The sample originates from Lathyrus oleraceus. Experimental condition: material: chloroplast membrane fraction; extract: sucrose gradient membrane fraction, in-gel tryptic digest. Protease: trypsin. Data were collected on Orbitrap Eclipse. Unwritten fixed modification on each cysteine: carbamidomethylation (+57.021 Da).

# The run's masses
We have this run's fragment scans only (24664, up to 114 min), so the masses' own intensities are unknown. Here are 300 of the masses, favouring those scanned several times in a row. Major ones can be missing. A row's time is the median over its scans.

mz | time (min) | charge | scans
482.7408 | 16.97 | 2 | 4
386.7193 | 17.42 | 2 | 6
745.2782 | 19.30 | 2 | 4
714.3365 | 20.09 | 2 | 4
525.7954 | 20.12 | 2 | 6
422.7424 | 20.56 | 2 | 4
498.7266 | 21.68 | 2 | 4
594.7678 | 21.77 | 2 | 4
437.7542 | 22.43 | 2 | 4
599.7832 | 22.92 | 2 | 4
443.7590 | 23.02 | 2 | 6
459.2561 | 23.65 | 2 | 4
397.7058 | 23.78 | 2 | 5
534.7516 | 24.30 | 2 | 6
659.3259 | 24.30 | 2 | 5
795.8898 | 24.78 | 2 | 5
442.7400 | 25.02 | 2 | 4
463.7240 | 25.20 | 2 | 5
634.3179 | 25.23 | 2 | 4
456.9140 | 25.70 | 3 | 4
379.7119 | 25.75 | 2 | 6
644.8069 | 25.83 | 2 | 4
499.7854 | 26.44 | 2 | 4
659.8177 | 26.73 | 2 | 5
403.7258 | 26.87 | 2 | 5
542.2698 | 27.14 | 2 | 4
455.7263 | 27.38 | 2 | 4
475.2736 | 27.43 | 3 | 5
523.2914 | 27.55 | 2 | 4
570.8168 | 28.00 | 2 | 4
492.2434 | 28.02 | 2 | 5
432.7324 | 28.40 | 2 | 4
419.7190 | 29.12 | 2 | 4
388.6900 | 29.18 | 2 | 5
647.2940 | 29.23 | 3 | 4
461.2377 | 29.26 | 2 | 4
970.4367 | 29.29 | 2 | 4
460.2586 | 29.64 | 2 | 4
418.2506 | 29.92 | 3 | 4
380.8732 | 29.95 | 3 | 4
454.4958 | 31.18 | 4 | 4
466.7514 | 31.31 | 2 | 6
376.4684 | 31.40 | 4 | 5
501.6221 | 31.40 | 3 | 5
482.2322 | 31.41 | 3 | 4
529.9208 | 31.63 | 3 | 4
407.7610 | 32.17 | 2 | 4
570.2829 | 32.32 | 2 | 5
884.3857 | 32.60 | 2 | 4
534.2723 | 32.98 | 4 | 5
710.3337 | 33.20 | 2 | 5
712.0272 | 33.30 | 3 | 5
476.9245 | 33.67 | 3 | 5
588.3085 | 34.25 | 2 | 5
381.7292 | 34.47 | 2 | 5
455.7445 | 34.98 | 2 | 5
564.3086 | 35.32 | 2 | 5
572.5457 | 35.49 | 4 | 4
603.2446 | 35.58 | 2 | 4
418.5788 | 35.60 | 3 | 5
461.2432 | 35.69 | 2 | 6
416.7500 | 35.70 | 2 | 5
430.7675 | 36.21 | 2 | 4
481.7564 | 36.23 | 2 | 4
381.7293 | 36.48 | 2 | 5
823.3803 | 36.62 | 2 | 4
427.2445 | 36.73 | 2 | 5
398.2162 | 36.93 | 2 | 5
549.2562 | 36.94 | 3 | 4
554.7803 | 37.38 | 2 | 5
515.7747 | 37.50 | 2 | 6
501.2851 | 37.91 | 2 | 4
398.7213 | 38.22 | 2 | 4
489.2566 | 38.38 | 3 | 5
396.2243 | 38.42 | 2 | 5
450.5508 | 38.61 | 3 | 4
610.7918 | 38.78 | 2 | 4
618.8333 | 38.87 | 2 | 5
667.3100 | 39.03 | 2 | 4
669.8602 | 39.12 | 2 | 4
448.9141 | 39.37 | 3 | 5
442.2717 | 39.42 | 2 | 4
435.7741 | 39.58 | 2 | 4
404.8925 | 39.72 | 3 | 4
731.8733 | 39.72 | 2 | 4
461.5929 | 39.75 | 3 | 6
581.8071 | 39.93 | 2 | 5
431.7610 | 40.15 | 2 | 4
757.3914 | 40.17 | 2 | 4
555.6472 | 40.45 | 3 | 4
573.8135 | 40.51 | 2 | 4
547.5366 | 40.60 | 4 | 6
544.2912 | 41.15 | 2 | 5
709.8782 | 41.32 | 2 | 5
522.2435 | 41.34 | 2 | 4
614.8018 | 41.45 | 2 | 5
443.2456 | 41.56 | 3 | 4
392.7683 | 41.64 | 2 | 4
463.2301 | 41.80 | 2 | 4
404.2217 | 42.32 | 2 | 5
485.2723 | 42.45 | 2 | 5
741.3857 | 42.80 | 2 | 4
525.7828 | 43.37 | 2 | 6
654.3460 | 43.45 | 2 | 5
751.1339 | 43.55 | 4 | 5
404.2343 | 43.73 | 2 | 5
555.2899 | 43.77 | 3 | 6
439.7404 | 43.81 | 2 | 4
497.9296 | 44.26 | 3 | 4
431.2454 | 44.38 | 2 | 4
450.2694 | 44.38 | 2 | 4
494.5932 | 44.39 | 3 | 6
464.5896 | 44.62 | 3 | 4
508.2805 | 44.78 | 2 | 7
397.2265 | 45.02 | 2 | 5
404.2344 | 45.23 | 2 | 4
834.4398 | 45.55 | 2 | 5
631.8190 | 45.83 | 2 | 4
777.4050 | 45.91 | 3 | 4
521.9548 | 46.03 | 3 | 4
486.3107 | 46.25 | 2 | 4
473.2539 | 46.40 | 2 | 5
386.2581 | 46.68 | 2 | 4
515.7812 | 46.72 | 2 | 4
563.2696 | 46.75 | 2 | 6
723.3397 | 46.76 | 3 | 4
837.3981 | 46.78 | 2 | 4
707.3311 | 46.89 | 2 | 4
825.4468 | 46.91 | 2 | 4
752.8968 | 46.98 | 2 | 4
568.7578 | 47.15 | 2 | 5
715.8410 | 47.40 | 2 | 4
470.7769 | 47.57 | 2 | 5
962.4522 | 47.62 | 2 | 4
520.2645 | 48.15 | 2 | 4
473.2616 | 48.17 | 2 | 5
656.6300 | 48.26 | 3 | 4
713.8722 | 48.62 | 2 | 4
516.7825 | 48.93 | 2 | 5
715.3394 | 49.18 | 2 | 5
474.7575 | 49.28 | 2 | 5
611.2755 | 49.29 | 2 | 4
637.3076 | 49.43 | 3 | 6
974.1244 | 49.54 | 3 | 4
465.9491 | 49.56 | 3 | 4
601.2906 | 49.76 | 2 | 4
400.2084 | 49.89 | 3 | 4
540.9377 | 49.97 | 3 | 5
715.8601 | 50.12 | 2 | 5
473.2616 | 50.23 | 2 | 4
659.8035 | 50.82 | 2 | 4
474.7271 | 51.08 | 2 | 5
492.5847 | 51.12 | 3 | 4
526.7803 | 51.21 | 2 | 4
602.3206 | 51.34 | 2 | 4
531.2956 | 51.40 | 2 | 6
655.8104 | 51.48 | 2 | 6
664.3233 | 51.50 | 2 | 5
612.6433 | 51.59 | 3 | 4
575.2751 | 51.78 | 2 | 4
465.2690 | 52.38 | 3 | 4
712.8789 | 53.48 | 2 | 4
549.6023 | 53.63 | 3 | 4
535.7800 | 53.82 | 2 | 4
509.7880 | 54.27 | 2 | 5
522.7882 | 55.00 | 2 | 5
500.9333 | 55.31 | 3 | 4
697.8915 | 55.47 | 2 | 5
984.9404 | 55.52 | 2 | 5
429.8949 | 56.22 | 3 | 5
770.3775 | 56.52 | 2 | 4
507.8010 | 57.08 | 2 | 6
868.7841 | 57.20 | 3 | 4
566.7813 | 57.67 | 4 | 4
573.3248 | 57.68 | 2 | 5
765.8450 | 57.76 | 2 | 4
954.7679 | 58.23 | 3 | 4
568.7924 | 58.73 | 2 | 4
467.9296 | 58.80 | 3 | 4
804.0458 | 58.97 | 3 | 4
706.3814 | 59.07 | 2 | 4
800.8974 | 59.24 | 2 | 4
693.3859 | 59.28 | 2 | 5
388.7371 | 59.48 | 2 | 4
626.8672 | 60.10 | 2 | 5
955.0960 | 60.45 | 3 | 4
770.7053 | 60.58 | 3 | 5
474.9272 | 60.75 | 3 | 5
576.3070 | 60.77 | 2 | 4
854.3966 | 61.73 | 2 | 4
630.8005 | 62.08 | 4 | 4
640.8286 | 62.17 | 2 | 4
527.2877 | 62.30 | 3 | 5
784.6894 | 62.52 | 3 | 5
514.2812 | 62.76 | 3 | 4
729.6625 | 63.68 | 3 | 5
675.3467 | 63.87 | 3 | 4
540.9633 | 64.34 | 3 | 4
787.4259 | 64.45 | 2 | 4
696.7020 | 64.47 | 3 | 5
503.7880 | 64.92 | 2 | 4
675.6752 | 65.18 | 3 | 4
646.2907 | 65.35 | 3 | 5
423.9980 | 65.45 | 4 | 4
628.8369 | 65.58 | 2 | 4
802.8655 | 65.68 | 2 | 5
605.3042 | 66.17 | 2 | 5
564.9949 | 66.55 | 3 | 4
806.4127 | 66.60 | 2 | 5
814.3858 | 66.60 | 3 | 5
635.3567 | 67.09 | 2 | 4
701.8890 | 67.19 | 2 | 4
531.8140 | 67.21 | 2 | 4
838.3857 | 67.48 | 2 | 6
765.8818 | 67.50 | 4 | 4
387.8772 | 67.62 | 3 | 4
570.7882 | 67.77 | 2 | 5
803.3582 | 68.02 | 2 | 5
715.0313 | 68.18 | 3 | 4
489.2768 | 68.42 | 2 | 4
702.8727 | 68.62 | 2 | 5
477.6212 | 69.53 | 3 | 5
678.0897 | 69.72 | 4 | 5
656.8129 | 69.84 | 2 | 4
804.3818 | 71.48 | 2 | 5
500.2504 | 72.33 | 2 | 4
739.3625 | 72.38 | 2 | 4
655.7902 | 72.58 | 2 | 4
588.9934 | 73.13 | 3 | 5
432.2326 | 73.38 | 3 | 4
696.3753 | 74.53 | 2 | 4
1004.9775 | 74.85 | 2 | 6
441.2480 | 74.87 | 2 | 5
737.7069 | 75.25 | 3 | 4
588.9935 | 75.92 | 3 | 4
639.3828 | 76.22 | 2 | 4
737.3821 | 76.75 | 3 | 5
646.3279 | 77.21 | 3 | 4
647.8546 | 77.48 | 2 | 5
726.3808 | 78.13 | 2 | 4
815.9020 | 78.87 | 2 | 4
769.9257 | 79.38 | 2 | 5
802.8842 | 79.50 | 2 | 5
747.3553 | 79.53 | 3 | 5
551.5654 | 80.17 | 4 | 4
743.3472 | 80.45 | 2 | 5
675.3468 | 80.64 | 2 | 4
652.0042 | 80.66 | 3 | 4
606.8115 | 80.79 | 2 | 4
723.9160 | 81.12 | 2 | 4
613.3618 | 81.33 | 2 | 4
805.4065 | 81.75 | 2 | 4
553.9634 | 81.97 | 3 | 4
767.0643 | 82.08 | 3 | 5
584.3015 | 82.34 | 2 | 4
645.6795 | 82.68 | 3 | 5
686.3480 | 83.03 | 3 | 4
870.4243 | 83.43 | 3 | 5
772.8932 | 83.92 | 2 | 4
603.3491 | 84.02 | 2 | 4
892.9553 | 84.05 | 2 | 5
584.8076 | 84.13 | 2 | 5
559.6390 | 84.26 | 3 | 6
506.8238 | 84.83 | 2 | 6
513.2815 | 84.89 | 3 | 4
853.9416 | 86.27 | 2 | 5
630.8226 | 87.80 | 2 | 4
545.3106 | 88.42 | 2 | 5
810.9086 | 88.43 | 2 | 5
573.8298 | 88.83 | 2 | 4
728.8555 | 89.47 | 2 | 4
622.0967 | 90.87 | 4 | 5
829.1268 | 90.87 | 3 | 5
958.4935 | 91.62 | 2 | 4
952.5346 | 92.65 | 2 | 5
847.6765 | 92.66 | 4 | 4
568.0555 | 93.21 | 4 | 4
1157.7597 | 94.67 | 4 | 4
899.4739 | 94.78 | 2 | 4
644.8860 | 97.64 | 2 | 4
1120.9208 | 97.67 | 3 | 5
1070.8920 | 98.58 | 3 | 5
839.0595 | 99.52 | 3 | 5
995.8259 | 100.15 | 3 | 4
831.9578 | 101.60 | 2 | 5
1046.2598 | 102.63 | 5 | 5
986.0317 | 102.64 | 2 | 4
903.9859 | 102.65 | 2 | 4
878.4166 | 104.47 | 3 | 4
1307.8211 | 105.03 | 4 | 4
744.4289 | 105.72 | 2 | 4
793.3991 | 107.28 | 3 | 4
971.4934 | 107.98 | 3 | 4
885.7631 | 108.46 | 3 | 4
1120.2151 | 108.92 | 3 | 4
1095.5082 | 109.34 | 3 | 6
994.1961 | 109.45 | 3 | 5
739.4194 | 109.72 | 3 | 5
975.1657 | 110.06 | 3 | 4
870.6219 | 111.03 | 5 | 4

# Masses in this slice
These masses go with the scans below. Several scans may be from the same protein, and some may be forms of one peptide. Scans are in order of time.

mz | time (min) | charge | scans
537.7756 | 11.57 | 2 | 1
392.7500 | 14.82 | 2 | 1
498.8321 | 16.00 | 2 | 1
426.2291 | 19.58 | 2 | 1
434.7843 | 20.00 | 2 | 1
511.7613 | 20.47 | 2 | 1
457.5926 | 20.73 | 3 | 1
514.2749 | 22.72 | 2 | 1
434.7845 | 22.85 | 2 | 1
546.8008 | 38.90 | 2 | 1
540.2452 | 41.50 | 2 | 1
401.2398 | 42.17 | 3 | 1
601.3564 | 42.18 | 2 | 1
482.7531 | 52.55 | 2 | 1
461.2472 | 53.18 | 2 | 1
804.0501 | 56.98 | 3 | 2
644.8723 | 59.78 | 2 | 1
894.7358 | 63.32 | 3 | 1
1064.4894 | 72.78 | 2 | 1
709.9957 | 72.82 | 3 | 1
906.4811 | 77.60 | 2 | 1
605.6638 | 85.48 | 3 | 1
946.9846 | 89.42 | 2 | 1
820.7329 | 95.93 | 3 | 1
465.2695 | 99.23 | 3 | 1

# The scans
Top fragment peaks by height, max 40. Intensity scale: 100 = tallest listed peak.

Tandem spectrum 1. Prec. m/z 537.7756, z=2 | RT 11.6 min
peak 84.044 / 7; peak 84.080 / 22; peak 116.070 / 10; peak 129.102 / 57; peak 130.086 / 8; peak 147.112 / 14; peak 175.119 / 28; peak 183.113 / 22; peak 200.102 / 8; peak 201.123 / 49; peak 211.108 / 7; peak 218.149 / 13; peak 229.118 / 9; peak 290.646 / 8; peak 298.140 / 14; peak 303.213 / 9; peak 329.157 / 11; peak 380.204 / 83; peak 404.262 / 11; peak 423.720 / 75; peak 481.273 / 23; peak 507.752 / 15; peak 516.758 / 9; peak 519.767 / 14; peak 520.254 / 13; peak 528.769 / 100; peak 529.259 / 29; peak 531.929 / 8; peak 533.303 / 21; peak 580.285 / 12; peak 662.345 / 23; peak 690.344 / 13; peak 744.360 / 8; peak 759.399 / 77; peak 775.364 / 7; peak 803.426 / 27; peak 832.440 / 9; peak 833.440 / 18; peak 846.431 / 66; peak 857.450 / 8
Candidate peptides:
1) EVSPEETKR (almost certain, 99%)
Protein: Synaptotagmin-2 (KIW84_073919, A0A9D4VSB3)
Fragment matches: 175.12 (y1), 303.21 (y2), 404.26 (y3), 533.30 (y4), 662.35 (y5), 759.40 (y6), 380.20 (y6^2), 846.43 (y7), 423.72 (y7^2), 229.12 (b2), 211.11 (b2-H2O), 298.14 (b3-H2O), 201.12 (a2), 528.77 (prec-H2O^2), 529.26 (prec-NH3^2), 84.04 (imm(E-H2O)), 84.08 (imm(K-NH3))

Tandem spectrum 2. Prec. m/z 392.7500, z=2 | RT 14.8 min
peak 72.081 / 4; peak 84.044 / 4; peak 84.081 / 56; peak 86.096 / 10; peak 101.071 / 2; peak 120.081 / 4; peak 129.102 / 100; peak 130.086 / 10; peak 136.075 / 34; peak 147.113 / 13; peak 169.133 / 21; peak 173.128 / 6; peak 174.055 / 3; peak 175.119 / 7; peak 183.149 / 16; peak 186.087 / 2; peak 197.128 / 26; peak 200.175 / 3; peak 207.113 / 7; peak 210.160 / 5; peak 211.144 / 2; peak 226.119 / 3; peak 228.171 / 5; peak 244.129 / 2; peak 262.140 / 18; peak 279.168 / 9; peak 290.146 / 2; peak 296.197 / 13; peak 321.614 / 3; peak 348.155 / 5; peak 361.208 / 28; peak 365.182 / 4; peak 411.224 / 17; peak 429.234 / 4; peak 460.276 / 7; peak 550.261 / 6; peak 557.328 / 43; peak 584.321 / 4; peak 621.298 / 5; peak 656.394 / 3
Candidate peptides:
1) KVPVVDK (almost certain, 99%)
Protein: Uncharacterized protein (KIW84_034254, A0A9D5AZ53)
Fragment matches: 147.11 (y1), 262.14 (y2), 361.21 (y3), 460.28 (y4), 557.33 (y5), 279.17 (y5^2), 656.39 (y6), 228.17 (b2), 129.10 (y1-H2O), 130.09 (y1-NH3), 244.13 (y2-H2O), 210.16 (b2-H2O), 211.14 (b2-NH3), 200.18 (a2), 296.20 (internal VPV), 411.22 (internal PVVD), 72.08 (imm(V)), 84.08 (imm(K-NH3))

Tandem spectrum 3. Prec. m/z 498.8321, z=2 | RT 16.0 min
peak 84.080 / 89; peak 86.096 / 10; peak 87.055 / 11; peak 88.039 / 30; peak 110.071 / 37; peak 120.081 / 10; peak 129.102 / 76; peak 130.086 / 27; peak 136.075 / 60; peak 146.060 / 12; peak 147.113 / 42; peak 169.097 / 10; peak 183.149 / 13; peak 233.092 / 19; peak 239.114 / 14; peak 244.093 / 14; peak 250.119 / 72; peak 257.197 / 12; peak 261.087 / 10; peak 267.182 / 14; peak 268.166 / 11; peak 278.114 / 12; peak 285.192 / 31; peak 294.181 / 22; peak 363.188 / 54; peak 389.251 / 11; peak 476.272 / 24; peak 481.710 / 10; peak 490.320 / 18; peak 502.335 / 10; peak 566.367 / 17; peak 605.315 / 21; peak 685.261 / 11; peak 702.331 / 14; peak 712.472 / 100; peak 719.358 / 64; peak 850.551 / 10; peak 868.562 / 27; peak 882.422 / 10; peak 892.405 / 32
Candidate peptides:
1) KGVPLLNKK (almost certain, 99%)
Protein: Chaperone protein dnaJ A6 (KIW84_052724, A0A9D4WQT0)
Fragment matches: 147.11 (y1), 389.25 (y3), 502.34 (y4), 712.47 (y6), 868.56 (y8), 285.19 (b3), 850.55 (b8), 129.10 (y1-H2O), 130.09 (y1-NH3), 169.10 (b2-NH3), 267.18 (b3-H2O), 268.17 (b3-NH3), 257.20 (a3), 490.32 (prec-NH3^2), 566.37 (internal PLLNK), 84.08 (imm(K-NH3)), 86.10 (imm(L/I)), 87.06 (imm(N))

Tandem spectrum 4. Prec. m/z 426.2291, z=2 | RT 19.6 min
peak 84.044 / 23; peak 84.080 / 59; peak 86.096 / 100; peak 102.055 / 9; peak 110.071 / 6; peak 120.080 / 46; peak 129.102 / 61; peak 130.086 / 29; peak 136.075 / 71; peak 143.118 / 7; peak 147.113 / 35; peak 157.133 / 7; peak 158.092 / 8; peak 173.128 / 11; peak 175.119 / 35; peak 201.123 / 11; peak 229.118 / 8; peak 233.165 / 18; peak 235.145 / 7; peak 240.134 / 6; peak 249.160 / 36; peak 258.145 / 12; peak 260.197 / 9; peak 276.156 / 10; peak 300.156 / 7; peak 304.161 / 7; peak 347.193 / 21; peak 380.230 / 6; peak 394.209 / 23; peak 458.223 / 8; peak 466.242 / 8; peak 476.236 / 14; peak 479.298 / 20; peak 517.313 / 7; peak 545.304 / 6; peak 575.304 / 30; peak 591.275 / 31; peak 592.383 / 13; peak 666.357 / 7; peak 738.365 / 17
Candidate peptides:
1) LYVEAEK (almost certain, 99%)
Protein: SufE-like protein 1 (KIW84_061328, A0A9D4W3X6)
Fragment matches: 147.11 (y1), 276.16 (y2), 347.19 (y3), 476.24 (y4), 575.30 (y5), 738.37 (y6), 129.10 (y1-H2O), 130.09 (y1-NH3), 258.15 (y2-H2O), 458.22 (y4-H2O), 249.16 (a2), 201.12 (internal VE-CO), 229.12 (internal VE), 300.16 (internal VEA), 84.04 (imm(E-H2O)), 84.08 (imm(K-NH3)), 86.10 (imm(L/I)), 102.06 (imm(E)), 136.08 (imm(Y))

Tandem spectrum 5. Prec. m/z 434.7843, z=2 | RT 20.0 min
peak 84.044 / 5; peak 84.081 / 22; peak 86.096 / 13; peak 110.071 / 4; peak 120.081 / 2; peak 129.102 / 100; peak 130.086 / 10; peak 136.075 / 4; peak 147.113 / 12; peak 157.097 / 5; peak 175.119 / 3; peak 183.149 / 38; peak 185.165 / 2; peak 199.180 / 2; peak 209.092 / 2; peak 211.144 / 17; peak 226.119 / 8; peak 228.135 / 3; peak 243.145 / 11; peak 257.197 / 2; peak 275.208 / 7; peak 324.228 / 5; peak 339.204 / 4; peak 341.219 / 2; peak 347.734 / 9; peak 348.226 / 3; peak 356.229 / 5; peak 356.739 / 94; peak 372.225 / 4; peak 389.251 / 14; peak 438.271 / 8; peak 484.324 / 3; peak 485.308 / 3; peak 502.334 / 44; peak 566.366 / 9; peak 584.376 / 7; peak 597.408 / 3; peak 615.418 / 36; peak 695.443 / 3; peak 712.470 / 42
Relative to scan 3, this peptide measures about 128.10 Da lighter. Recurring here: that scan's y1, y3, y4 and y6. Moved by the same mass: scan 3's b3 to 157.10 (b2 here).
Candidate peptides:
1) GVPLLNKK (almost certain, 98%)
Protein: Chaperone protein dnaJ A6 (KIW84_052724, A0A9D4WQT0)
Fragment matches: 147.11 (y1), 275.21 (y2), 389.25 (y3), 502.33 (y4), 615.42 (y5), 712.47 (y6), 356.74 (y6^2), 157.10 (b2), 130.09 (y1-NH3), 257.20 (y2-H2O), 372.23 (y3-NH3), 484.32 (y4-H2O), 485.31 (y4-NH3), 695.44 (y6-NH3), 348.23 (y6-NH3^2), 129.10 (a2), 183.15 (internal PL-CO), 211.14 (internal PL), 228.14 (internal LN), 243.15 (internal NK), 324.23 (internal PLL), 341.22 (internal LLN), 356.23 (internal LNK), 438.27 (internal PLLN), 566.37 (internal PLLNK), 84.08 (imm(K-NH3)), 86.10 (imm(L/I))

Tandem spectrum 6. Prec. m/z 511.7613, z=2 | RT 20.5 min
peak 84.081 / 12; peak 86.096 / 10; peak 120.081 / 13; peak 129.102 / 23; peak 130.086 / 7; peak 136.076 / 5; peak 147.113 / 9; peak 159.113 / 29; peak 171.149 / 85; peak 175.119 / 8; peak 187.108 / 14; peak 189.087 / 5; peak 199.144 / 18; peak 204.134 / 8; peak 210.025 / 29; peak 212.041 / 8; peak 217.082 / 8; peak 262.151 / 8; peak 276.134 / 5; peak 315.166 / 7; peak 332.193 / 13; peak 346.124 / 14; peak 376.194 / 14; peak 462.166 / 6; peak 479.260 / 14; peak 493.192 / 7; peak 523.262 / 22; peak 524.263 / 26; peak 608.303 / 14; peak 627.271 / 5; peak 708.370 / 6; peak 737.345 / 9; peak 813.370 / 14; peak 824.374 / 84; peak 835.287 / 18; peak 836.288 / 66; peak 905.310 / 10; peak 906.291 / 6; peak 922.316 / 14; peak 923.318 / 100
Candidate peptides:
1) VVSEEFQGK (almost certain, 99%)
Protein: SufE-like protein 1 (KIW84_061328, A0A9D4W3X6)
Fragment matches: 147.11 (y1), 204.13 (y2), 332.19 (y3), 479.26 (y4), 608.30 (y5), 737.35 (y6), 824.37 (y7), 199.14 (b2), 129.10 (y1-H2O), 130.09 (y1-NH3), 187.11 (y2-NH3), 315.17 (y3-NH3), 171.15 (a2), 346.12 (internal SEE), 493.19 (internal SEEF), 84.08 (imm(K-NH3)), 120.08 (imm(F))

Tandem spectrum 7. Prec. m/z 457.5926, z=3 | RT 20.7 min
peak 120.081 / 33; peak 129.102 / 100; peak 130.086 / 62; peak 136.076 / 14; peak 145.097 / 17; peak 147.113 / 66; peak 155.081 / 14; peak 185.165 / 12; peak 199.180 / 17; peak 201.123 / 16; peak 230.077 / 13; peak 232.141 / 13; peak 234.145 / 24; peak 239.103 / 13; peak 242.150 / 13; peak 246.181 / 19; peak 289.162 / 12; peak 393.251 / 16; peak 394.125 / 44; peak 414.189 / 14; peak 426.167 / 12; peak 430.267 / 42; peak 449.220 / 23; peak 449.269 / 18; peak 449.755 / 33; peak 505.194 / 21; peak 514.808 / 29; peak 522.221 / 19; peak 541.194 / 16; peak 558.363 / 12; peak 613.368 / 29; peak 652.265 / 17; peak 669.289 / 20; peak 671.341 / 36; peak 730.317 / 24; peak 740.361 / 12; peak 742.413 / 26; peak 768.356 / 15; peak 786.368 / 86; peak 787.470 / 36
Candidate peptides:
1) NDLIQTQKPVSK (almost certain, 99%)
Protein: ALBINO3-like protein 1 (KIW84_052808, A0A9D4WQV0)
Fragment matches: 147.11 (y1), 234.15 (y2), 430.27 (y4), 558.36 (y5), 787.47 (y7), 514.81 (y9^2), 230.08 (b2), 129.10 (y1-H2O), 130.09 (y1-NH3), 449.76 (y8-NH3^2)
Probably mixed in: KDYDFVK, charge 2, m/z 457.73; its peaks: 246.18 (y2), 393.25 (y3), 522.22 (b4), 669.29 (b5), 671.34 (y5), 768.36 (b6), 786.37 (y6)

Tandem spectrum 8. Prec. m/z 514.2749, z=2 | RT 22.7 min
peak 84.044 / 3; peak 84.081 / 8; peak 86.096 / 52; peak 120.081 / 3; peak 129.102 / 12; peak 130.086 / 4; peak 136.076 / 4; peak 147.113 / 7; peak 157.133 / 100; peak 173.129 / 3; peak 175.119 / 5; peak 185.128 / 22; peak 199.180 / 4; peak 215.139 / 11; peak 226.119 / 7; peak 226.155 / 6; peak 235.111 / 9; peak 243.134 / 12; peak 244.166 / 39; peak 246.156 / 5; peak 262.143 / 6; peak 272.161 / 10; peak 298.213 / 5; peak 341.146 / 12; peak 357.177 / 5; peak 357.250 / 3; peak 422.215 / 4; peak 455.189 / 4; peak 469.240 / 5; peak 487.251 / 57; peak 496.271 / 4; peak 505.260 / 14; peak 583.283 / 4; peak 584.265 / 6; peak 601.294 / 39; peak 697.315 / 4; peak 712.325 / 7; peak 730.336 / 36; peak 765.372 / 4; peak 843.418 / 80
Candidate peptides:
1) AILENPQDK (almost certain, 99%)
Protein: cytochrome-b5 reductase (KIW84_053243, A0A9D4WU91)
Fragment matches: 147.11 (y1), 487.25 (y4), 601.29 (y5), 730.34 (y6), 843.42 (y7), 422.22 (y7^2), 185.13 (b2), 298.21 (b3), 129.10 (y1-H2O), 130.09 (y1-NH3), 469.24 (y4-H2O), 583.28 (y5-H2O), 584.27 (y5-NH3), 712.33 (y6-H2O), 157.13 (a2), 215.14 (internal LE-CO), 226.12 (internal PQ), 243.13 (internal LE), 341.15 (internal ENP), 357.18 (internal LEN), 455.19 (internal NPQD), 84.04 (imm(E-H2O)), 84.08 (imm(K-NH3)), 86.10 (imm(L/I))

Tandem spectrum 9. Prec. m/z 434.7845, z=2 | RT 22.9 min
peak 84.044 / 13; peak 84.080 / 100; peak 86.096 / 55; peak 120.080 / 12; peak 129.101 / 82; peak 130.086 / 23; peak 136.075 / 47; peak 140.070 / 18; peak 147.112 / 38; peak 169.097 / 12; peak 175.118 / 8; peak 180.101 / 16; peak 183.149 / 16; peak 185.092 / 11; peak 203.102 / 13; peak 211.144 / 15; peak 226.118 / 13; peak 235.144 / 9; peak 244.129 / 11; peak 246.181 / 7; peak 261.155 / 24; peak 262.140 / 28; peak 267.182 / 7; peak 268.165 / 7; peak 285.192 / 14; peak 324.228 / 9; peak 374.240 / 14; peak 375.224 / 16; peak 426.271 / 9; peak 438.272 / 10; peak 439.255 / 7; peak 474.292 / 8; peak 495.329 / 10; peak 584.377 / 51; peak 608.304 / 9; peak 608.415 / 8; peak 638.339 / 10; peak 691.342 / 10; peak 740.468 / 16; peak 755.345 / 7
Relative to scan 3, this peptide measures about 128.10 Da lighter. The peaks in common include scan 3's b3 and y1. Shifted by that mass: scan 3's y3 to 261.16 (y2 here), y4 to 374.24 (y3 here), y6 to 584.38 (y5 here), y8 to 740.47 (y7 here).
Candidate peptides:
1) KGVPLLNK (almost certain, 99%)
Protein: Chaperone protein dnaJ A6 (KIW84_052724, A0A9D4WQT0)
Fragment matches: 147.11 (y1), 261.16 (y2), 374.24 (y3), 584.38 (y5), 740.47 (y7), 285.19 (b3), 495.33 (b5), 608.42 (b6), 129.10 (y1-H2O), 130.09 (y1-NH3), 244.13 (y2-NH3), 169.10 (b2-NH3), 267.18 (b3-H2O), 268.17 (b3-NH3), 426.27 (prec-NH3^2), 324.23 (internal PLL), 438.27 (internal PLLN), 84.08 (imm(K-NH3)), 86.10 (imm(L/I))

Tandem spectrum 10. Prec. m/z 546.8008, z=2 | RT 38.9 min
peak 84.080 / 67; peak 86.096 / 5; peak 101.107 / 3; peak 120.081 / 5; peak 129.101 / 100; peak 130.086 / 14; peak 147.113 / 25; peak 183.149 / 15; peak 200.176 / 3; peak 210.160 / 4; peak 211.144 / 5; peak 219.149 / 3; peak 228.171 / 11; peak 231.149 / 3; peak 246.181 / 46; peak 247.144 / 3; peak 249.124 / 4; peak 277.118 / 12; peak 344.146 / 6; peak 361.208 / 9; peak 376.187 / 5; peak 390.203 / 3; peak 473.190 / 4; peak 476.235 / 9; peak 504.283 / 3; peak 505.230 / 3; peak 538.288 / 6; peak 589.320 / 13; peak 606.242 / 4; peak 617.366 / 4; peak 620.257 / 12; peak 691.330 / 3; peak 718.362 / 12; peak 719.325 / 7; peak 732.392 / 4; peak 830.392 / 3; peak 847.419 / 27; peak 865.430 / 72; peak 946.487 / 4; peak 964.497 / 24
Candidate peptides:
1) KVFEIDDVK (almost certain, 99%)
Protein: Omega-6 fatty acid desaturase (KIW84_040250, A0A9D4X867)
Fragment matches: 147.11 (y1), 246.18 (y2), 361.21 (y3), 476.24 (y4), 589.32 (y5), 718.36 (y6), 865.43 (y7), 964.50 (y8), 228.17 (b2), 504.28 (b4), 617.37 (b5), 732.39 (b6), 847.42 (b7), 946.49 (b8), 129.10 (y1-H2O), 130.09 (y1-NH3), 210.16 (b2-H2O), 211.14 (b2-NH3), 830.39 (b7-NH3), 101.11 (a1), 200.18 (a2), 538.29 (prec-NH3^2), 219.15 (internal VF-CO), 247.14 (internal VF), 249.12 (internal FE-CO), 277.12 (internal FE), 344.15 (internal IDD), 376.19 (internal VFE), 390.20 (internal FEI), 473.19 (internal EIDD), 505.23 (internal FEID), 84.08 (imm(K-NH3)), 86.10 (imm(L/I)), 120.08 (imm(F))

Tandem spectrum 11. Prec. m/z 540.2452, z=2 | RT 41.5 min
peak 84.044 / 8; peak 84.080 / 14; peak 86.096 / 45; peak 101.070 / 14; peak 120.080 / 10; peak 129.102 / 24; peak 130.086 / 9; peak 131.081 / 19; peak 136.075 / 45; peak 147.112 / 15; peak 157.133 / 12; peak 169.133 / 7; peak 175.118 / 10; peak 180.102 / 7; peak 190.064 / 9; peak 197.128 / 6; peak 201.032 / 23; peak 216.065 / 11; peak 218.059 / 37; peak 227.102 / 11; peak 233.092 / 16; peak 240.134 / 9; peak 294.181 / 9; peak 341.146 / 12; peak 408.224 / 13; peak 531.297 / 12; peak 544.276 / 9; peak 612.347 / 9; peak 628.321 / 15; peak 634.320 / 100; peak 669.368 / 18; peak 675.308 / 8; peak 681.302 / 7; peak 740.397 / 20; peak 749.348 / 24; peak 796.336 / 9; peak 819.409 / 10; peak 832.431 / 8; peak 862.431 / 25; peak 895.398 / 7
Candidate peptides:
1) GCLDPENFK (almost certain, 99%)
Protein: cytochrome-b5 reductase (KIW84_053243, A0A9D4WU91)
Fragment matches: 147.11 (y1), 294.18 (y2), 408.22 (y3), 634.32 (y5), 749.35 (y6), 862.43 (y7), 218.06 (b2), 129.10 (y1-H2O), 130.09 (y1-NH3), 190.06 (a2), 227.10 (internal PE), 341.15 (internal PEN), 84.04 (imm(E-H2O)), 84.08 (imm(K-NH3)), 86.10 (imm(L/I)), 120.08 (imm(F))

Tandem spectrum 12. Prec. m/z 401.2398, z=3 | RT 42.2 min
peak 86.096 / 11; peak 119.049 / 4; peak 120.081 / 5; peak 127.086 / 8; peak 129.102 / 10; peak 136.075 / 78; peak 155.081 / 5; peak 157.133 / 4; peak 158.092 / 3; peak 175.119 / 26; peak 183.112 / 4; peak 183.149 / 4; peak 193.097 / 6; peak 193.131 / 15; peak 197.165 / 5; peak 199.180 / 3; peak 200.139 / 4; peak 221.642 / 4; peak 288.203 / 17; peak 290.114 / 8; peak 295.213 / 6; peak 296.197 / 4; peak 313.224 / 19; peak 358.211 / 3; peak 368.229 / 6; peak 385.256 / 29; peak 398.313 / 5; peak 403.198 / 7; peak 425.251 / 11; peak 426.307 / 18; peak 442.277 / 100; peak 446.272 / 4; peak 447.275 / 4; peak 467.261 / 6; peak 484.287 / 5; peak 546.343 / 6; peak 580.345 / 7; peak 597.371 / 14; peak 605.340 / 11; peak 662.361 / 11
Candidate peptides:
1) KAIINGYGPLR (almost certain, 99%)
Protein: Omega-6 fatty acid desaturase (KIW84_040250, A0A9D4X867)
Fragment matches: 175.12 (y1), 288.20 (y2), 385.26 (y3), 193.13 (y3^2), 442.28 (y4), 221.64 (y4^2), 605.34 (y5), 662.36 (y6), 200.14 (b2), 313.22 (b3), 426.31 (b4), 597.37 (b6), 158.09 (y1-NH3), 368.23 (y3-NH3), 425.25 (y4-NH3), 183.11 (b2-NH3), 295.21 (b3-H2O), 296.20 (b3-NH3), 580.35 (b6-NH3), 398.31 (a4), 127.09 (internal GP-CO), 155.08 (internal GP), 86.10 (imm(L/I)), 136.08 (imm(Y))

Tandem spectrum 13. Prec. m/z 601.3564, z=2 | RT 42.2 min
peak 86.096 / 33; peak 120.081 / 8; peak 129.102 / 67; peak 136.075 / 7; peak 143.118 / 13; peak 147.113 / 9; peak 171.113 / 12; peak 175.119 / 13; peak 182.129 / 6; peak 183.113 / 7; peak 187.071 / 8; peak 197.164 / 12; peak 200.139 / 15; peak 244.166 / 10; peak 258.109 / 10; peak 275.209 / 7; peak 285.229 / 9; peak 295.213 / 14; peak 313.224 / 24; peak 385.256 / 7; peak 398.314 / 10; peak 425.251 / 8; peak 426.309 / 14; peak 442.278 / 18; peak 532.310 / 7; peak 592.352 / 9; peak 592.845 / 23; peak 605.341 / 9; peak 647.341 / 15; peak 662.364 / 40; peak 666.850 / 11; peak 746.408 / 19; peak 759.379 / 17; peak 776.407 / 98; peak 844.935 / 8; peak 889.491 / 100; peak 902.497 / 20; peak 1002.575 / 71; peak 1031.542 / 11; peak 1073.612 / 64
The same neutral mass as scan 12, at another charge and at about the same time. Recurring here: scan 12's b2, b3, b4, y1, y3, y4, y5 and y6.
Candidate peptides:
1) KAIINGYGPLR (almost certain, 99%)
Protein: Omega-6 fatty acid desaturase (KIW84_040250, A0A9D4X867)
Fragment matches: 175.12 (y1), 385.26 (y3), 442.28 (y4), 605.34 (y5), 662.36 (y6), 776.41 (y7), 889.49 (y8), 1002.58 (y9), 1073.61 (y10), 200.14 (b2), 313.22 (b3), 426.31 (b4), 425.25 (y4-NH3), 759.38 (y7-NH3), 182.13 (b2-H2O), 183.11 (b2-NH3), 295.21 (b3-H2O), 285.23 (a3), 398.31 (a4), 592.35 (prec-H2O^2), 592.85 (prec-NH3^2), 86.10 (imm(L/I)), 136.08 (imm(Y))

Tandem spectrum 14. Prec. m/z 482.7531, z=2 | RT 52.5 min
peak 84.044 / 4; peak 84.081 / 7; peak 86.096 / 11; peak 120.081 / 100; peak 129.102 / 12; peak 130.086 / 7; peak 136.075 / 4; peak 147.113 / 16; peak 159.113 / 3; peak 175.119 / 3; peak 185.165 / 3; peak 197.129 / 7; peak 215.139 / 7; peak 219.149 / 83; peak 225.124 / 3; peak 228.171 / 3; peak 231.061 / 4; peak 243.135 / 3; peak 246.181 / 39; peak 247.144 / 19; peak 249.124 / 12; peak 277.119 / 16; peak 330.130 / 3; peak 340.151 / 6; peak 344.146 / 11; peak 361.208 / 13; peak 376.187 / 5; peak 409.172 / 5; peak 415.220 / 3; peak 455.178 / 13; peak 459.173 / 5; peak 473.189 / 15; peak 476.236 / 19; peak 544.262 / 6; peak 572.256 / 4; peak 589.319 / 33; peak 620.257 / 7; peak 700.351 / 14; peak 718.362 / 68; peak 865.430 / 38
Compared with scan 10, this peptide measures about 128.10 Da lighter. The peaks in common include scan 10's y1, y2, y3, y4, y5, y6 and y7. Shifted by that mass: scan 10's b4 to 376.19 (b3 here).
Candidate peptides:
1) VFEIDDVK (almost certain, 99%)
Protein: Omega-6 fatty acid desaturase (KIW84_040250, A0A9D4X867)
Fragment matches: 147.11 (y1), 246.18 (y2), 361.21 (y3), 476.24 (y4), 589.32 (y5), 718.36 (y6), 865.43 (y7), 247.14 (b2), 376.19 (b3), 129.10 (y1-H2O), 130.09 (y1-NH3), 228.17 (y2-H2O), 700.35 (y6-H2O), 219.15 (a2), 215.14 (internal EI-CO), 225.12 (internal EI-H2O), 231.06 (internal DD), 243.14 (internal EI), 249.12 (internal FE-CO), 277.12 (internal FE), 330.13 (internal DDV), 344.15 (internal IDD), 473.19 (internal EIDD), 84.04 (imm(E-H2O)), 84.08 (imm(K-NH3)), 86.10 (imm(L/I)), 120.08 (imm(F))

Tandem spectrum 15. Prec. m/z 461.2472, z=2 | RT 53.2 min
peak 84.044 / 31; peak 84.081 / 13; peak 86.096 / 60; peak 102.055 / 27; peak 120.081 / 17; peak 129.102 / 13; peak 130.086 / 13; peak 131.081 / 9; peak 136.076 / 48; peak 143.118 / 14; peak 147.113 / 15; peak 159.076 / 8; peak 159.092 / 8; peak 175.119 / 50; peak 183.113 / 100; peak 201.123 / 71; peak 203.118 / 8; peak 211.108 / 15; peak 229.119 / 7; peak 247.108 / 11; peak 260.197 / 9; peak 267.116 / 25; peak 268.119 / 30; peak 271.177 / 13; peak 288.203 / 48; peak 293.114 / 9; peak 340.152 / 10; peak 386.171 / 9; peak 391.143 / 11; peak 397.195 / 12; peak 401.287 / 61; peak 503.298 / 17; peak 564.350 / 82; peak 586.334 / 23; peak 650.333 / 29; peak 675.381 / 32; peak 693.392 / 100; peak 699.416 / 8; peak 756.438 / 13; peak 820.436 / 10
Candidate peptides:
1) TGIM(+15.99)GWIK (almost certain, 99%)
Protein: Omega-6 fatty acid desaturase (KIW84_040250, A0A9D4X867)
Fragment matches: 147.11 (y1), 260.20 (y2), 503.30 (y4), 650.33 (y5), 820.44 (y7), 159.08 (b2), 129.10 (y1-H2O), 130.09 (y1-NH3), 586.33 (y5-CH4SO), 699.42 (y6-CH4SO), 756.44 (y7-CH4SO), 131.08 (a2), 84.08 (imm(K-NH3)), 86.10 (imm(L/I)), 159.09 (imm(W))

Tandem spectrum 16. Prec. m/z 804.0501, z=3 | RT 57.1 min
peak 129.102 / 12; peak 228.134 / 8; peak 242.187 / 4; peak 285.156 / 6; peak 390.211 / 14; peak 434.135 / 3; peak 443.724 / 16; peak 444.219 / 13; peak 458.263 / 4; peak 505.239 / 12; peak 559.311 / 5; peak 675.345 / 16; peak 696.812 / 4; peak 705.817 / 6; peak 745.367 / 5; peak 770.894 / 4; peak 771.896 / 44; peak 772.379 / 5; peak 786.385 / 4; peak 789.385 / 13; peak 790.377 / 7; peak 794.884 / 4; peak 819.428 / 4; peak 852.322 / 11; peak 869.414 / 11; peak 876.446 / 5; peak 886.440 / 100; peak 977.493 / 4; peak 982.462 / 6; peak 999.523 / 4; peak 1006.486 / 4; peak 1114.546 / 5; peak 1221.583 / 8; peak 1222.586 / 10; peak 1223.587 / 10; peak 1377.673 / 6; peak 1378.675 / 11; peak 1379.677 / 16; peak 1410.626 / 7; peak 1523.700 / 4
Candidate peptides: no confident match
Part of the spectrum fits: IKTDTPYGTGGGM(+15.99)DLPNGLDASGR, charge 3, m/z 803.72; its peaks: 242.19 (b2), 390.21 (y4), 458.26 (b4), 505.24 (y5), 559.31 (b5), 675.35 (y7), 789.39 (y8), 819.43 (b7), 876.45 (b8), 886.44 (y9), 977.49 (b9), 999.52 (y10), 1114.55 (y11), 1410.63 (b14), 1523.70 (b15)

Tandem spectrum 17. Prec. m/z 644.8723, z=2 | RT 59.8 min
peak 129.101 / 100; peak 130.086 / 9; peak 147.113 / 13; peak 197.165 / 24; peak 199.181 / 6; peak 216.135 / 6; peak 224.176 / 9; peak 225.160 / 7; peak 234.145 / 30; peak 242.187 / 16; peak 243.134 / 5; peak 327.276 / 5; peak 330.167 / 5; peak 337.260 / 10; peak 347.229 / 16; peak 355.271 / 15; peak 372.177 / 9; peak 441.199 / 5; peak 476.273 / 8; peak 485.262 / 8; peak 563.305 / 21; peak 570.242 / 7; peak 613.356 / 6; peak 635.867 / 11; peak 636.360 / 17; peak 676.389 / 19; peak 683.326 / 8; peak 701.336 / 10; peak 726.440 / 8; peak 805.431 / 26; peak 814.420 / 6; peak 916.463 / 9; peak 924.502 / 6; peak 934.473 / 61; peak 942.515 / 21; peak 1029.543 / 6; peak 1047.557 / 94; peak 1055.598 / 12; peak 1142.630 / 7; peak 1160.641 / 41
Candidate peptides:
1) KLIEELSELSK (almost certain, 99%)
Protein: Chaperone protein dnaJ A6 (KIW84_052724, A0A9D4WQT0)
Fragment matches: 147.11 (y1), 234.15 (y2), 347.23 (y3), 476.27 (y4), 563.31 (y5), 676.39 (y6), 805.43 (y7), 934.47 (y8), 1047.56 (y9), 1160.64 (y10), 242.19 (b2), 355.27 (b3), 613.36 (b5), 726.44 (b6), 942.52 (b8), 1055.60 (b9), 1142.63 (b10), 129.10 (y1-H2O), 130.09 (y1-NH3), 216.14 (y2-H2O), 916.46 (y8-H2O), 1029.54 (y9-H2O), 224.18 (b2-H2O), 225.16 (b2-NH3), 337.26 (b3-H2O), 924.50 (b8-H2O), 327.28 (a3), 635.87 (prec-H2O^2), 636.36 (prec-NH3^2), 243.13 (internal IE), 330.17 (internal ELS), 372.18 (internal IEE), 485.26 (internal LIEE)

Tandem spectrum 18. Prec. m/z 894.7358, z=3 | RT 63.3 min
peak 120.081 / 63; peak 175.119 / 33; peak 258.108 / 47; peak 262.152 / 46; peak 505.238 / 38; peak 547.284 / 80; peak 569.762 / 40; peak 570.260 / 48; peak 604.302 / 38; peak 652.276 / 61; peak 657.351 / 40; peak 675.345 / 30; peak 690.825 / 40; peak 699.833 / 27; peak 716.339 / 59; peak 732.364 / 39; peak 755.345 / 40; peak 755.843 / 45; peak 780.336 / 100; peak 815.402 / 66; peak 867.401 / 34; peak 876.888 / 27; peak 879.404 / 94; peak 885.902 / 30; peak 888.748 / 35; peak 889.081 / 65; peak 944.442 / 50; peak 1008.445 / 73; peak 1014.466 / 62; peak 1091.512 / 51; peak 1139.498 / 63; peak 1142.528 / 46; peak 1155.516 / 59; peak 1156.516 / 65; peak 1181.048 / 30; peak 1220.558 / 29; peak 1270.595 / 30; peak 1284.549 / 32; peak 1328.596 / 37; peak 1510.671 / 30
Candidate peptides:
1) QEIQERENELEEFEVQM(+15.99)ENSR (almost certain, 99%)
Protein: Uncharacterized protein (KIW84_034254, A0A9D5AZ53)
Fragment matches: 175.12 (y1), 262.15 (y2), 505.24 (y4), 652.28 (y5), 780.34 (y6), 879.40 (y7), 1008.45 (y8), 1155.52 (y9), 1284.55 (y10), 258.11 (b2), 1156.52 (b9), 699.83 (b11^2), 716.34 (y6-CH4SO), 815.40 (y7-CH4SO), 944.44 (y8-CH4SO), 1091.51 (y9-CH4SO), 1220.56 (y10-CH4SO), 876.89 (y14-NH3^2), 1139.50 (b9-NH3), 569.76 (b9-H2O^2), 570.26 (b9-NH3^2), 690.83 (b11-H2O^2), 1510.67 (b12-NH3), 755.35 (b12-H2O^2), 755.84 (b12-NH3^2), 888.75 (prec-H2O^3), 120.08 (imm(F)), 889.08 (prec-H2O^3 13C)

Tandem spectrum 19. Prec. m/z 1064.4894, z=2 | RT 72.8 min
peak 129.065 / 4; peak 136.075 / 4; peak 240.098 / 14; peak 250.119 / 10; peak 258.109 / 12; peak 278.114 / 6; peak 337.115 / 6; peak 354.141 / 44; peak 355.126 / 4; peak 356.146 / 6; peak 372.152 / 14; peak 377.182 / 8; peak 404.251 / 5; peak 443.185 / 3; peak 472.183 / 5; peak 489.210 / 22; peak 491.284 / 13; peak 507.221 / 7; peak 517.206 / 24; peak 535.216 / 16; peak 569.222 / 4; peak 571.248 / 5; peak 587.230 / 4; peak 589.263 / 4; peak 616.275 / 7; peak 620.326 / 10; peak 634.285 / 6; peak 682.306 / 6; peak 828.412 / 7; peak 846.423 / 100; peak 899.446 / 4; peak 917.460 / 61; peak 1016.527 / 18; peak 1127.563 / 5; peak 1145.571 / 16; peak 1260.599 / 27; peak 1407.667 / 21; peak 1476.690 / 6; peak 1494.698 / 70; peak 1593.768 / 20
Candidate peptides:
1) EQNYVSFDEVAPEESGSIK (almost certain, 99%)
Protein: Omega-6 fatty acid desaturase (KIW84_040250, A0A9D4X867)
Fragment matches: 404.25 (y4), 491.28 (y5), 620.33 (y6), 846.42 (y8), 917.46 (y9), 1016.53 (y10), 1145.57 (y11), 1260.60 (y12), 1407.67 (y13), 1494.70 (y14), 1593.77 (y15), 258.11 (b2), 372.15 (b3), 535.22 (b4), 634.29 (b5), 828.41 (y8-H2O), 899.45 (y9-H2O), 1127.56 (y11-H2O), 1476.69 (y14-H2O), 240.10 (b2-H2O), 354.14 (b3-H2O), 355.13 (b3-NH3), 517.21 (b4-H2O), 616.28 (b5-H2O), 507.22 (a4), 250.12 (internal NY-CO), 278.11 (internal NY), 356.15 (internal PEE), 377.18 (internal NYV), 587.23 (internal PEESGS), 136.08 (imm(Y))

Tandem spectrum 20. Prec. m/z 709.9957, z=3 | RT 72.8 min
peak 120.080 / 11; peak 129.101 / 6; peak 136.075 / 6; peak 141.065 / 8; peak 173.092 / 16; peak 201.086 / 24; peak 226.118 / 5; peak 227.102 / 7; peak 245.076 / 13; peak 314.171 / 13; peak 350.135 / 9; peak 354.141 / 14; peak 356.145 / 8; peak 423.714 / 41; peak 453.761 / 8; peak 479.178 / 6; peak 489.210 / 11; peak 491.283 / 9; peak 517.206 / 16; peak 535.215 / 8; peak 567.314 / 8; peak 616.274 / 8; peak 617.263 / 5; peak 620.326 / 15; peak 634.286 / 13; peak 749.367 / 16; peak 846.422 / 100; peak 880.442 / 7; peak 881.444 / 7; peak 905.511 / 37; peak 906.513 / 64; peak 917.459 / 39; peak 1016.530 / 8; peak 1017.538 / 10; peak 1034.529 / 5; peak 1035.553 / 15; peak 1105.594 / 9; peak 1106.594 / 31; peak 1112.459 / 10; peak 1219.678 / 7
Same neutral mass as scan 19, at another charge and at about the same time. Recurring here: scan 19's b4, b5, y5, y6, y8, y9 and y10.
Candidate peptides:
1) EQNYVSFDEVAPEESGSIK (highly likely, 90%)
Protein: Omega-6 fatty acid desaturase (KIW84_040250, A0A9D4X867)
Fragment matches: 491.28 (y5), 620.33 (y6), 749.37 (y7), 846.42 (y8), 423.71 (y8^2), 917.46 (y9), 1016.53 (y10), 535.22 (b4), 634.29 (b5), 1112.46 (b9), 129.10 (y1-H2O), 354.14 (b3-H2O), 517.21 (b4-H2O), 616.27 (b5-H2O), 617.26 (b5-NH3), 227.10 (internal PE), 245.08 (internal DE), 350.14 (internal SFD), 356.15 (internal PEE), 479.18 (internal SFDE), 120.08 (imm(F)), 136.08 (imm(Y)), 1017.54 (y10 13C)

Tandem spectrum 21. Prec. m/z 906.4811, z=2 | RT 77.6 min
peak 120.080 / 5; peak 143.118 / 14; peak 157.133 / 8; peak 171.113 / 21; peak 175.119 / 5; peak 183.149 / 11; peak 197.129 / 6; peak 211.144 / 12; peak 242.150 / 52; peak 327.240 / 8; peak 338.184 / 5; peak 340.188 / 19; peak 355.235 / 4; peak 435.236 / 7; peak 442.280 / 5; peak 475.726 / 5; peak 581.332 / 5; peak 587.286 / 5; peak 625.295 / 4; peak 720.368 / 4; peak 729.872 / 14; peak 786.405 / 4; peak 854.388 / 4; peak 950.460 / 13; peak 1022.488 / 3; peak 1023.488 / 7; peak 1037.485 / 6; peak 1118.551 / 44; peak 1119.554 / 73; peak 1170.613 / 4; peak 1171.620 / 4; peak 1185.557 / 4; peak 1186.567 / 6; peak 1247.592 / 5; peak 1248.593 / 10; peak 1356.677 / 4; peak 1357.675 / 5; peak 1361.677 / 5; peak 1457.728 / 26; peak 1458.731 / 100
Candidate peptides:
1) AVAIPLEPAPVESAEYR (almost certain, 99%)
Protein: Omega-6 fatty acid desaturase (KIW84_040250, A0A9D4X867)
Fragment matches: 175.12 (y1), 338.18 (y2), 625.30 (y5), 950.46 (y8), 1118.55 (y10), 1247.59 (y11), 1457.73 (y13), 171.11 (b2), 242.15 (b3), 355.24 (b4), 720.37 (y13-H2O^2), 143.12 (a2), 327.24 (a4), 340.19 (internal PLE)

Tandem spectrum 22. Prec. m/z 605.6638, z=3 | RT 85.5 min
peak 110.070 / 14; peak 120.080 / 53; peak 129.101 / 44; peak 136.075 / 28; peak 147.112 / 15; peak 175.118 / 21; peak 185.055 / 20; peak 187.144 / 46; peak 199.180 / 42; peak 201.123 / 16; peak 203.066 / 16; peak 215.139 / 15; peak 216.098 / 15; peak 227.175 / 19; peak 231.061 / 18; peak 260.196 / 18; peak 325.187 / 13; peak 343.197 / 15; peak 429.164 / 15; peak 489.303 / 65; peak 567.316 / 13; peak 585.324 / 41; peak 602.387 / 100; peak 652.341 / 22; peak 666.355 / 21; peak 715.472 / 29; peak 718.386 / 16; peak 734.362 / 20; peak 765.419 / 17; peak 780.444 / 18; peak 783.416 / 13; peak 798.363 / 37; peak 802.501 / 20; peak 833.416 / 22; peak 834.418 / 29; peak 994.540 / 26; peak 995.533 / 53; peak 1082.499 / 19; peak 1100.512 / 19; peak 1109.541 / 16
Candidate peptides:
1) DDLKLPTDDSLLTQIK (almost certain, 99%)
Protein: Eukaryotic translation initiation factor 5A (KIW84_041609, A0A9D4XAK2)
Fragment matches: 147.11 (y1), 260.20 (y2), 489.30 (y4), 602.39 (y5), 715.47 (y6), 802.50 (y7), 231.06 (b2), 585.32 (b5), 1100.51 (b10), 129.10 (y1-H2O), 765.42 (b7-H2O), 1082.50 (b10-H2O), 203.07 (a2), 325.19 (internal LTQ-H2O), 343.20 (internal LTQ), 429.16 (internal PTDD)

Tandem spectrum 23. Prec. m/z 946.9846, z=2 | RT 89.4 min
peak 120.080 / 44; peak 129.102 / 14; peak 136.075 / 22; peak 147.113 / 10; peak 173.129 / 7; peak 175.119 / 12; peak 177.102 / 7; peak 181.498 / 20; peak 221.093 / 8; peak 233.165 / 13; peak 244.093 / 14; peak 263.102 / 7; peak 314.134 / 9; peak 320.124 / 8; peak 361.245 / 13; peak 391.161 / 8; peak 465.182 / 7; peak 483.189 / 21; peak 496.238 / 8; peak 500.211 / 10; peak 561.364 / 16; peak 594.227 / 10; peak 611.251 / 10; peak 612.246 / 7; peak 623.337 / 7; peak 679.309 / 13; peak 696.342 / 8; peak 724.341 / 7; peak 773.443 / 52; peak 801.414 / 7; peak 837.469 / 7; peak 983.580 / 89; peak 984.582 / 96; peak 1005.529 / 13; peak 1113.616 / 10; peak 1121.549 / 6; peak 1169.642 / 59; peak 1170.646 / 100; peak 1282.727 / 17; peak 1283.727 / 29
Candidate peptides:
1) YGFN(+0.98)QIGEPLPDTVTLK (highly likely, 95%)
Protein: Omega-6 fatty acid desaturase (KIW84_040250, A0A9D4X867)
Fragment matches: 147.11 (y1), 361.25 (y3), 561.36 (y5), 773.44 (y7), 983.58 (y9), 1169.64 (y11), 1282.73 (y12), 221.09 (b2), 483.19 (b4), 611.25 (b5), 724.34 (b6), 129.10 (y1-H2O), 465.18 (b4-H2O), 594.23 (b5-NH3), 696.34 (a6), 244.09 (internal N(+0.98)Q), 263.10 (internal FN(+0.98)), 314.13 (internal PDT), 320.12 (internal GFN(+0.98)), 391.16 (internal FN(+0.98)Q), 120.08 (imm(F)), 136.08 (imm(Y)), 984.58 (y9 13C)

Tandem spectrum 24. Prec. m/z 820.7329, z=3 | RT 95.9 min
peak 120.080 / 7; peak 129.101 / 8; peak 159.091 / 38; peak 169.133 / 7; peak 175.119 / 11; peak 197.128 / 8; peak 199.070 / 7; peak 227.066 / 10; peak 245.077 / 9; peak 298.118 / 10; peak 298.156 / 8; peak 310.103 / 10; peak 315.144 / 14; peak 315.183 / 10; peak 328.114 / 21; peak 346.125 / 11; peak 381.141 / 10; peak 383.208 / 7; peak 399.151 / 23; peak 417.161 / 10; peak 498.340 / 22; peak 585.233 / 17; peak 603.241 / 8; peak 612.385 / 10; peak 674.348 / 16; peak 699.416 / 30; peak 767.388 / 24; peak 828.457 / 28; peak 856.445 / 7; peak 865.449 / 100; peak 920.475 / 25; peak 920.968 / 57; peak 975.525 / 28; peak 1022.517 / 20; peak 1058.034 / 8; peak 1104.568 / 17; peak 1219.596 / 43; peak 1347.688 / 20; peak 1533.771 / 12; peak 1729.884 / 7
Candidate peptides:
1) EDTAWQPVWKDEFESNPLLR (almost certain, 99%)
Protein: Omega-6 fatty acid desaturase (KIW84_040250, A0A9D4X867)
Fragment matches: 175.12 (y1), 498.34 (y4), 612.39 (y5), 699.42 (y6), 828.46 (y7), 975.53 (y8), 1104.57 (y9), 1219.60 (y10), 1347.69 (y11), 674.35 (y11^2), 1533.77 (y12), 767.39 (y12^2), 1729.88 (y14), 865.45 (y14^2), 1022.52 (y16^2), 1058.03 (y17^2), 245.08 (b2), 346.13 (b3), 417.16 (b4), 603.24 (b5), 856.45 (y14-H2O^2), 920.48 (y15-H2O^2), 920.97 (y15-NH3^2), 227.07 (b2-H2O), 328.11 (b3-H2O), 399.15 (b4-H2O), 585.23 (b5-H2O), 169.13 (internal PV-CO), 197.13 (internal PV), 315.14 (internal WQ), 315.18 (internal WK), 383.21 (internal PVW), 120.08 (imm(F)), 159.09 (imm(W))

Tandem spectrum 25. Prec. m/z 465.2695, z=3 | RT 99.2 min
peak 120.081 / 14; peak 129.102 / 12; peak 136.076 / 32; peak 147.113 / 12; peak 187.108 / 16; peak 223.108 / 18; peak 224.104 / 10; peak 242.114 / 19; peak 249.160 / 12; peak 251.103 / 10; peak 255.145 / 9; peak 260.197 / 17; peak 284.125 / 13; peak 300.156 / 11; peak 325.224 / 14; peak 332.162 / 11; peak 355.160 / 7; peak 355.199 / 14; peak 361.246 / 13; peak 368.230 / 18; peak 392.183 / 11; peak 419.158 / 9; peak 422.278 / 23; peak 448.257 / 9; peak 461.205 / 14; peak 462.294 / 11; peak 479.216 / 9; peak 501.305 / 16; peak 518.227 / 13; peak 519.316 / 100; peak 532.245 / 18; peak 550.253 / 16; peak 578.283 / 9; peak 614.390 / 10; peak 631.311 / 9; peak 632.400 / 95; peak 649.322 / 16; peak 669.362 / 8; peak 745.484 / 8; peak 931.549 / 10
Candidate peptides:
1) VSYIDAILGTTLK (almost certain, 99%)
Protein: Chaperone protein dnaJ A6 (KIW84_052724, A0A9D4WQT0)
Fragment matches: 147.11 (y1), 260.20 (y2), 361.25 (y3), 462.29 (y4), 519.32 (y5), 632.40 (y6), 745.48 (y7), 931.55 (y9), 187.11 (b2), 578.28 (b5), 649.32 (b6), 129.10 (y1-H2O), 501.31 (y5-H2O), 614.39 (y6-H2O), 332.16 (b3-H2O), 631.31 (b6-H2O), 223.11 (internal SY-CO), 251.10 (internal SY), 300.16 (internal IDA), 392.18 (internal YID), 479.22 (internal SYID), 136.08 (imm(Y))

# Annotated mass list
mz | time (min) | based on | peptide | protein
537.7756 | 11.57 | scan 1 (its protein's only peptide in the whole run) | EVSPEETKR | Synaptotagmin-2 (A0A9D4VSB3) (rests on one peptide)
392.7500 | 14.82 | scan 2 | KVPVVDK | Uncharacterized protein (A0A9D5AZ53)
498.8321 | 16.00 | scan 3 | KGVPLLNKK | Chaperone protein dnaJ A6 (A0A9D4WQT0)
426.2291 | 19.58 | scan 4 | LYVEAEK | SufE-like protein 1 (A0A9D4W3X6)
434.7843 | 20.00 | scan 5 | GVPLLNKK | Chaperone protein dnaJ A6 (A0A9D4WQT0)
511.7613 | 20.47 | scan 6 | VVSEEFQGK | SufE-like protein 1 (A0A9D4W3X6)
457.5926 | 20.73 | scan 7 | NDLIQTQKPVSK | ALBINO3-like protein 1 (A0A9D4WQV0)
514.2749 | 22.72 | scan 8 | AILENPQDK | cytochrome-b5 reductase (A0A9D4WU91)
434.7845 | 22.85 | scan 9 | KGVPLLNK | Chaperone protein dnaJ A6 (A0A9D4WQT0)
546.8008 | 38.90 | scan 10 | KVFEIDDVK | Omega-6 fatty acid desaturase (A0A9D4X867)
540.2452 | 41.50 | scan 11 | GCLDPENFK | cytochrome-b5 reductase (A0A9D4WU91)
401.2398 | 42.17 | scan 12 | KAIINGYGPLR | Omega-6 fatty acid desaturase (A0A9D4X867)
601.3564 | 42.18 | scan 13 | KAIINGYGPLR | Omega-6 fatty acid desaturase (A0A9D4X867)
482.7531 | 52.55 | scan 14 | VFEIDDVK | Omega-6 fatty acid desaturase (A0A9D4X867)
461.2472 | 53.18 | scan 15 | TGIM(+15.99)GWIK | Omega-6 fatty acid desaturase (A0A9D4X867)
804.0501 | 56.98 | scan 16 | no label | -
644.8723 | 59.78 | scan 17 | KLIEELSELSK | Chaperone protein dnaJ A6 (A0A9D4WQT0)
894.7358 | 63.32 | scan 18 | QEIQERENELEEFEVQM(+15.99)ENSR | Uncharacterized protein (A0A9D5AZ53)
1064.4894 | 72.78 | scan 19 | EQNYVSFDEVAPEESGSIK | Omega-6 fatty acid desaturase (A0A9D4X867)
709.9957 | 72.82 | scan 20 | EQNYVSFDEVAPEESGSIK | Omega-6 fatty acid desaturase (A0A9D4X867)
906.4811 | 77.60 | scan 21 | AVAIPLEPAPVESAEYR | Omega-6 fatty acid desaturase (A0A9D4X867)
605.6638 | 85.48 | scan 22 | DDLKLPTDDSLLTQIK | Eukaryotic translation initiation factor 5A (A0A9D4XAK2)
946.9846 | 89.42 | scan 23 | YGFN(+0.98)QIGEPLPDTVTLK | Omega-6 fatty acid desaturase (A0A9D4X867)
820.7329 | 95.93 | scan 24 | EDTAWQPVWKDEFESNPLLR | Omega-6 fatty acid desaturase (A0A9D4X867)
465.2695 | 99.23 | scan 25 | VSYIDAILGTTLK | Chaperone protein dnaJ A6 (A0A9D4WQT0)

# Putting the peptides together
- Scans 2 and 18: 2 peptides of Uncharacterized protein (KIW84_034254, A0A9D5AZ53). These scans cover residues 127-147 and 159-165 of its 224 residues.
- Scans 3, 5, 9, 17 and 25: 5 peptides of Chaperone protein dnaJ A6 (KIW84_052724, A0A9D4WQT0). These scans cover residues 439-451, 478-486 and 510-520 of its 528 residues.
- Scans 4 and 6: 2 peptides of SufE-like protein 1 (KIW84_061328, A0A9D4W3X6). These scans cover residues 274-280 and 374-382 of its 419 residues.
- Scans 8 and 11: 2 peptides of cytochrome-b5 reductase (KIW84_053243, A0A9D4WU91). These scans cover residues 58-66 and 192-200 of its 296 residues.
- Scans 10, 12, 13, 14, 15, 19, 20, 21, 23 and 24: 8 peptides of Omega-6 fatty acid desaturase (KIW84_040250, A0A9D4X867). These scans cover residues 167-183, 190-206, 215-223, 317-347, 395-402 and 517-535 of its 545 residues.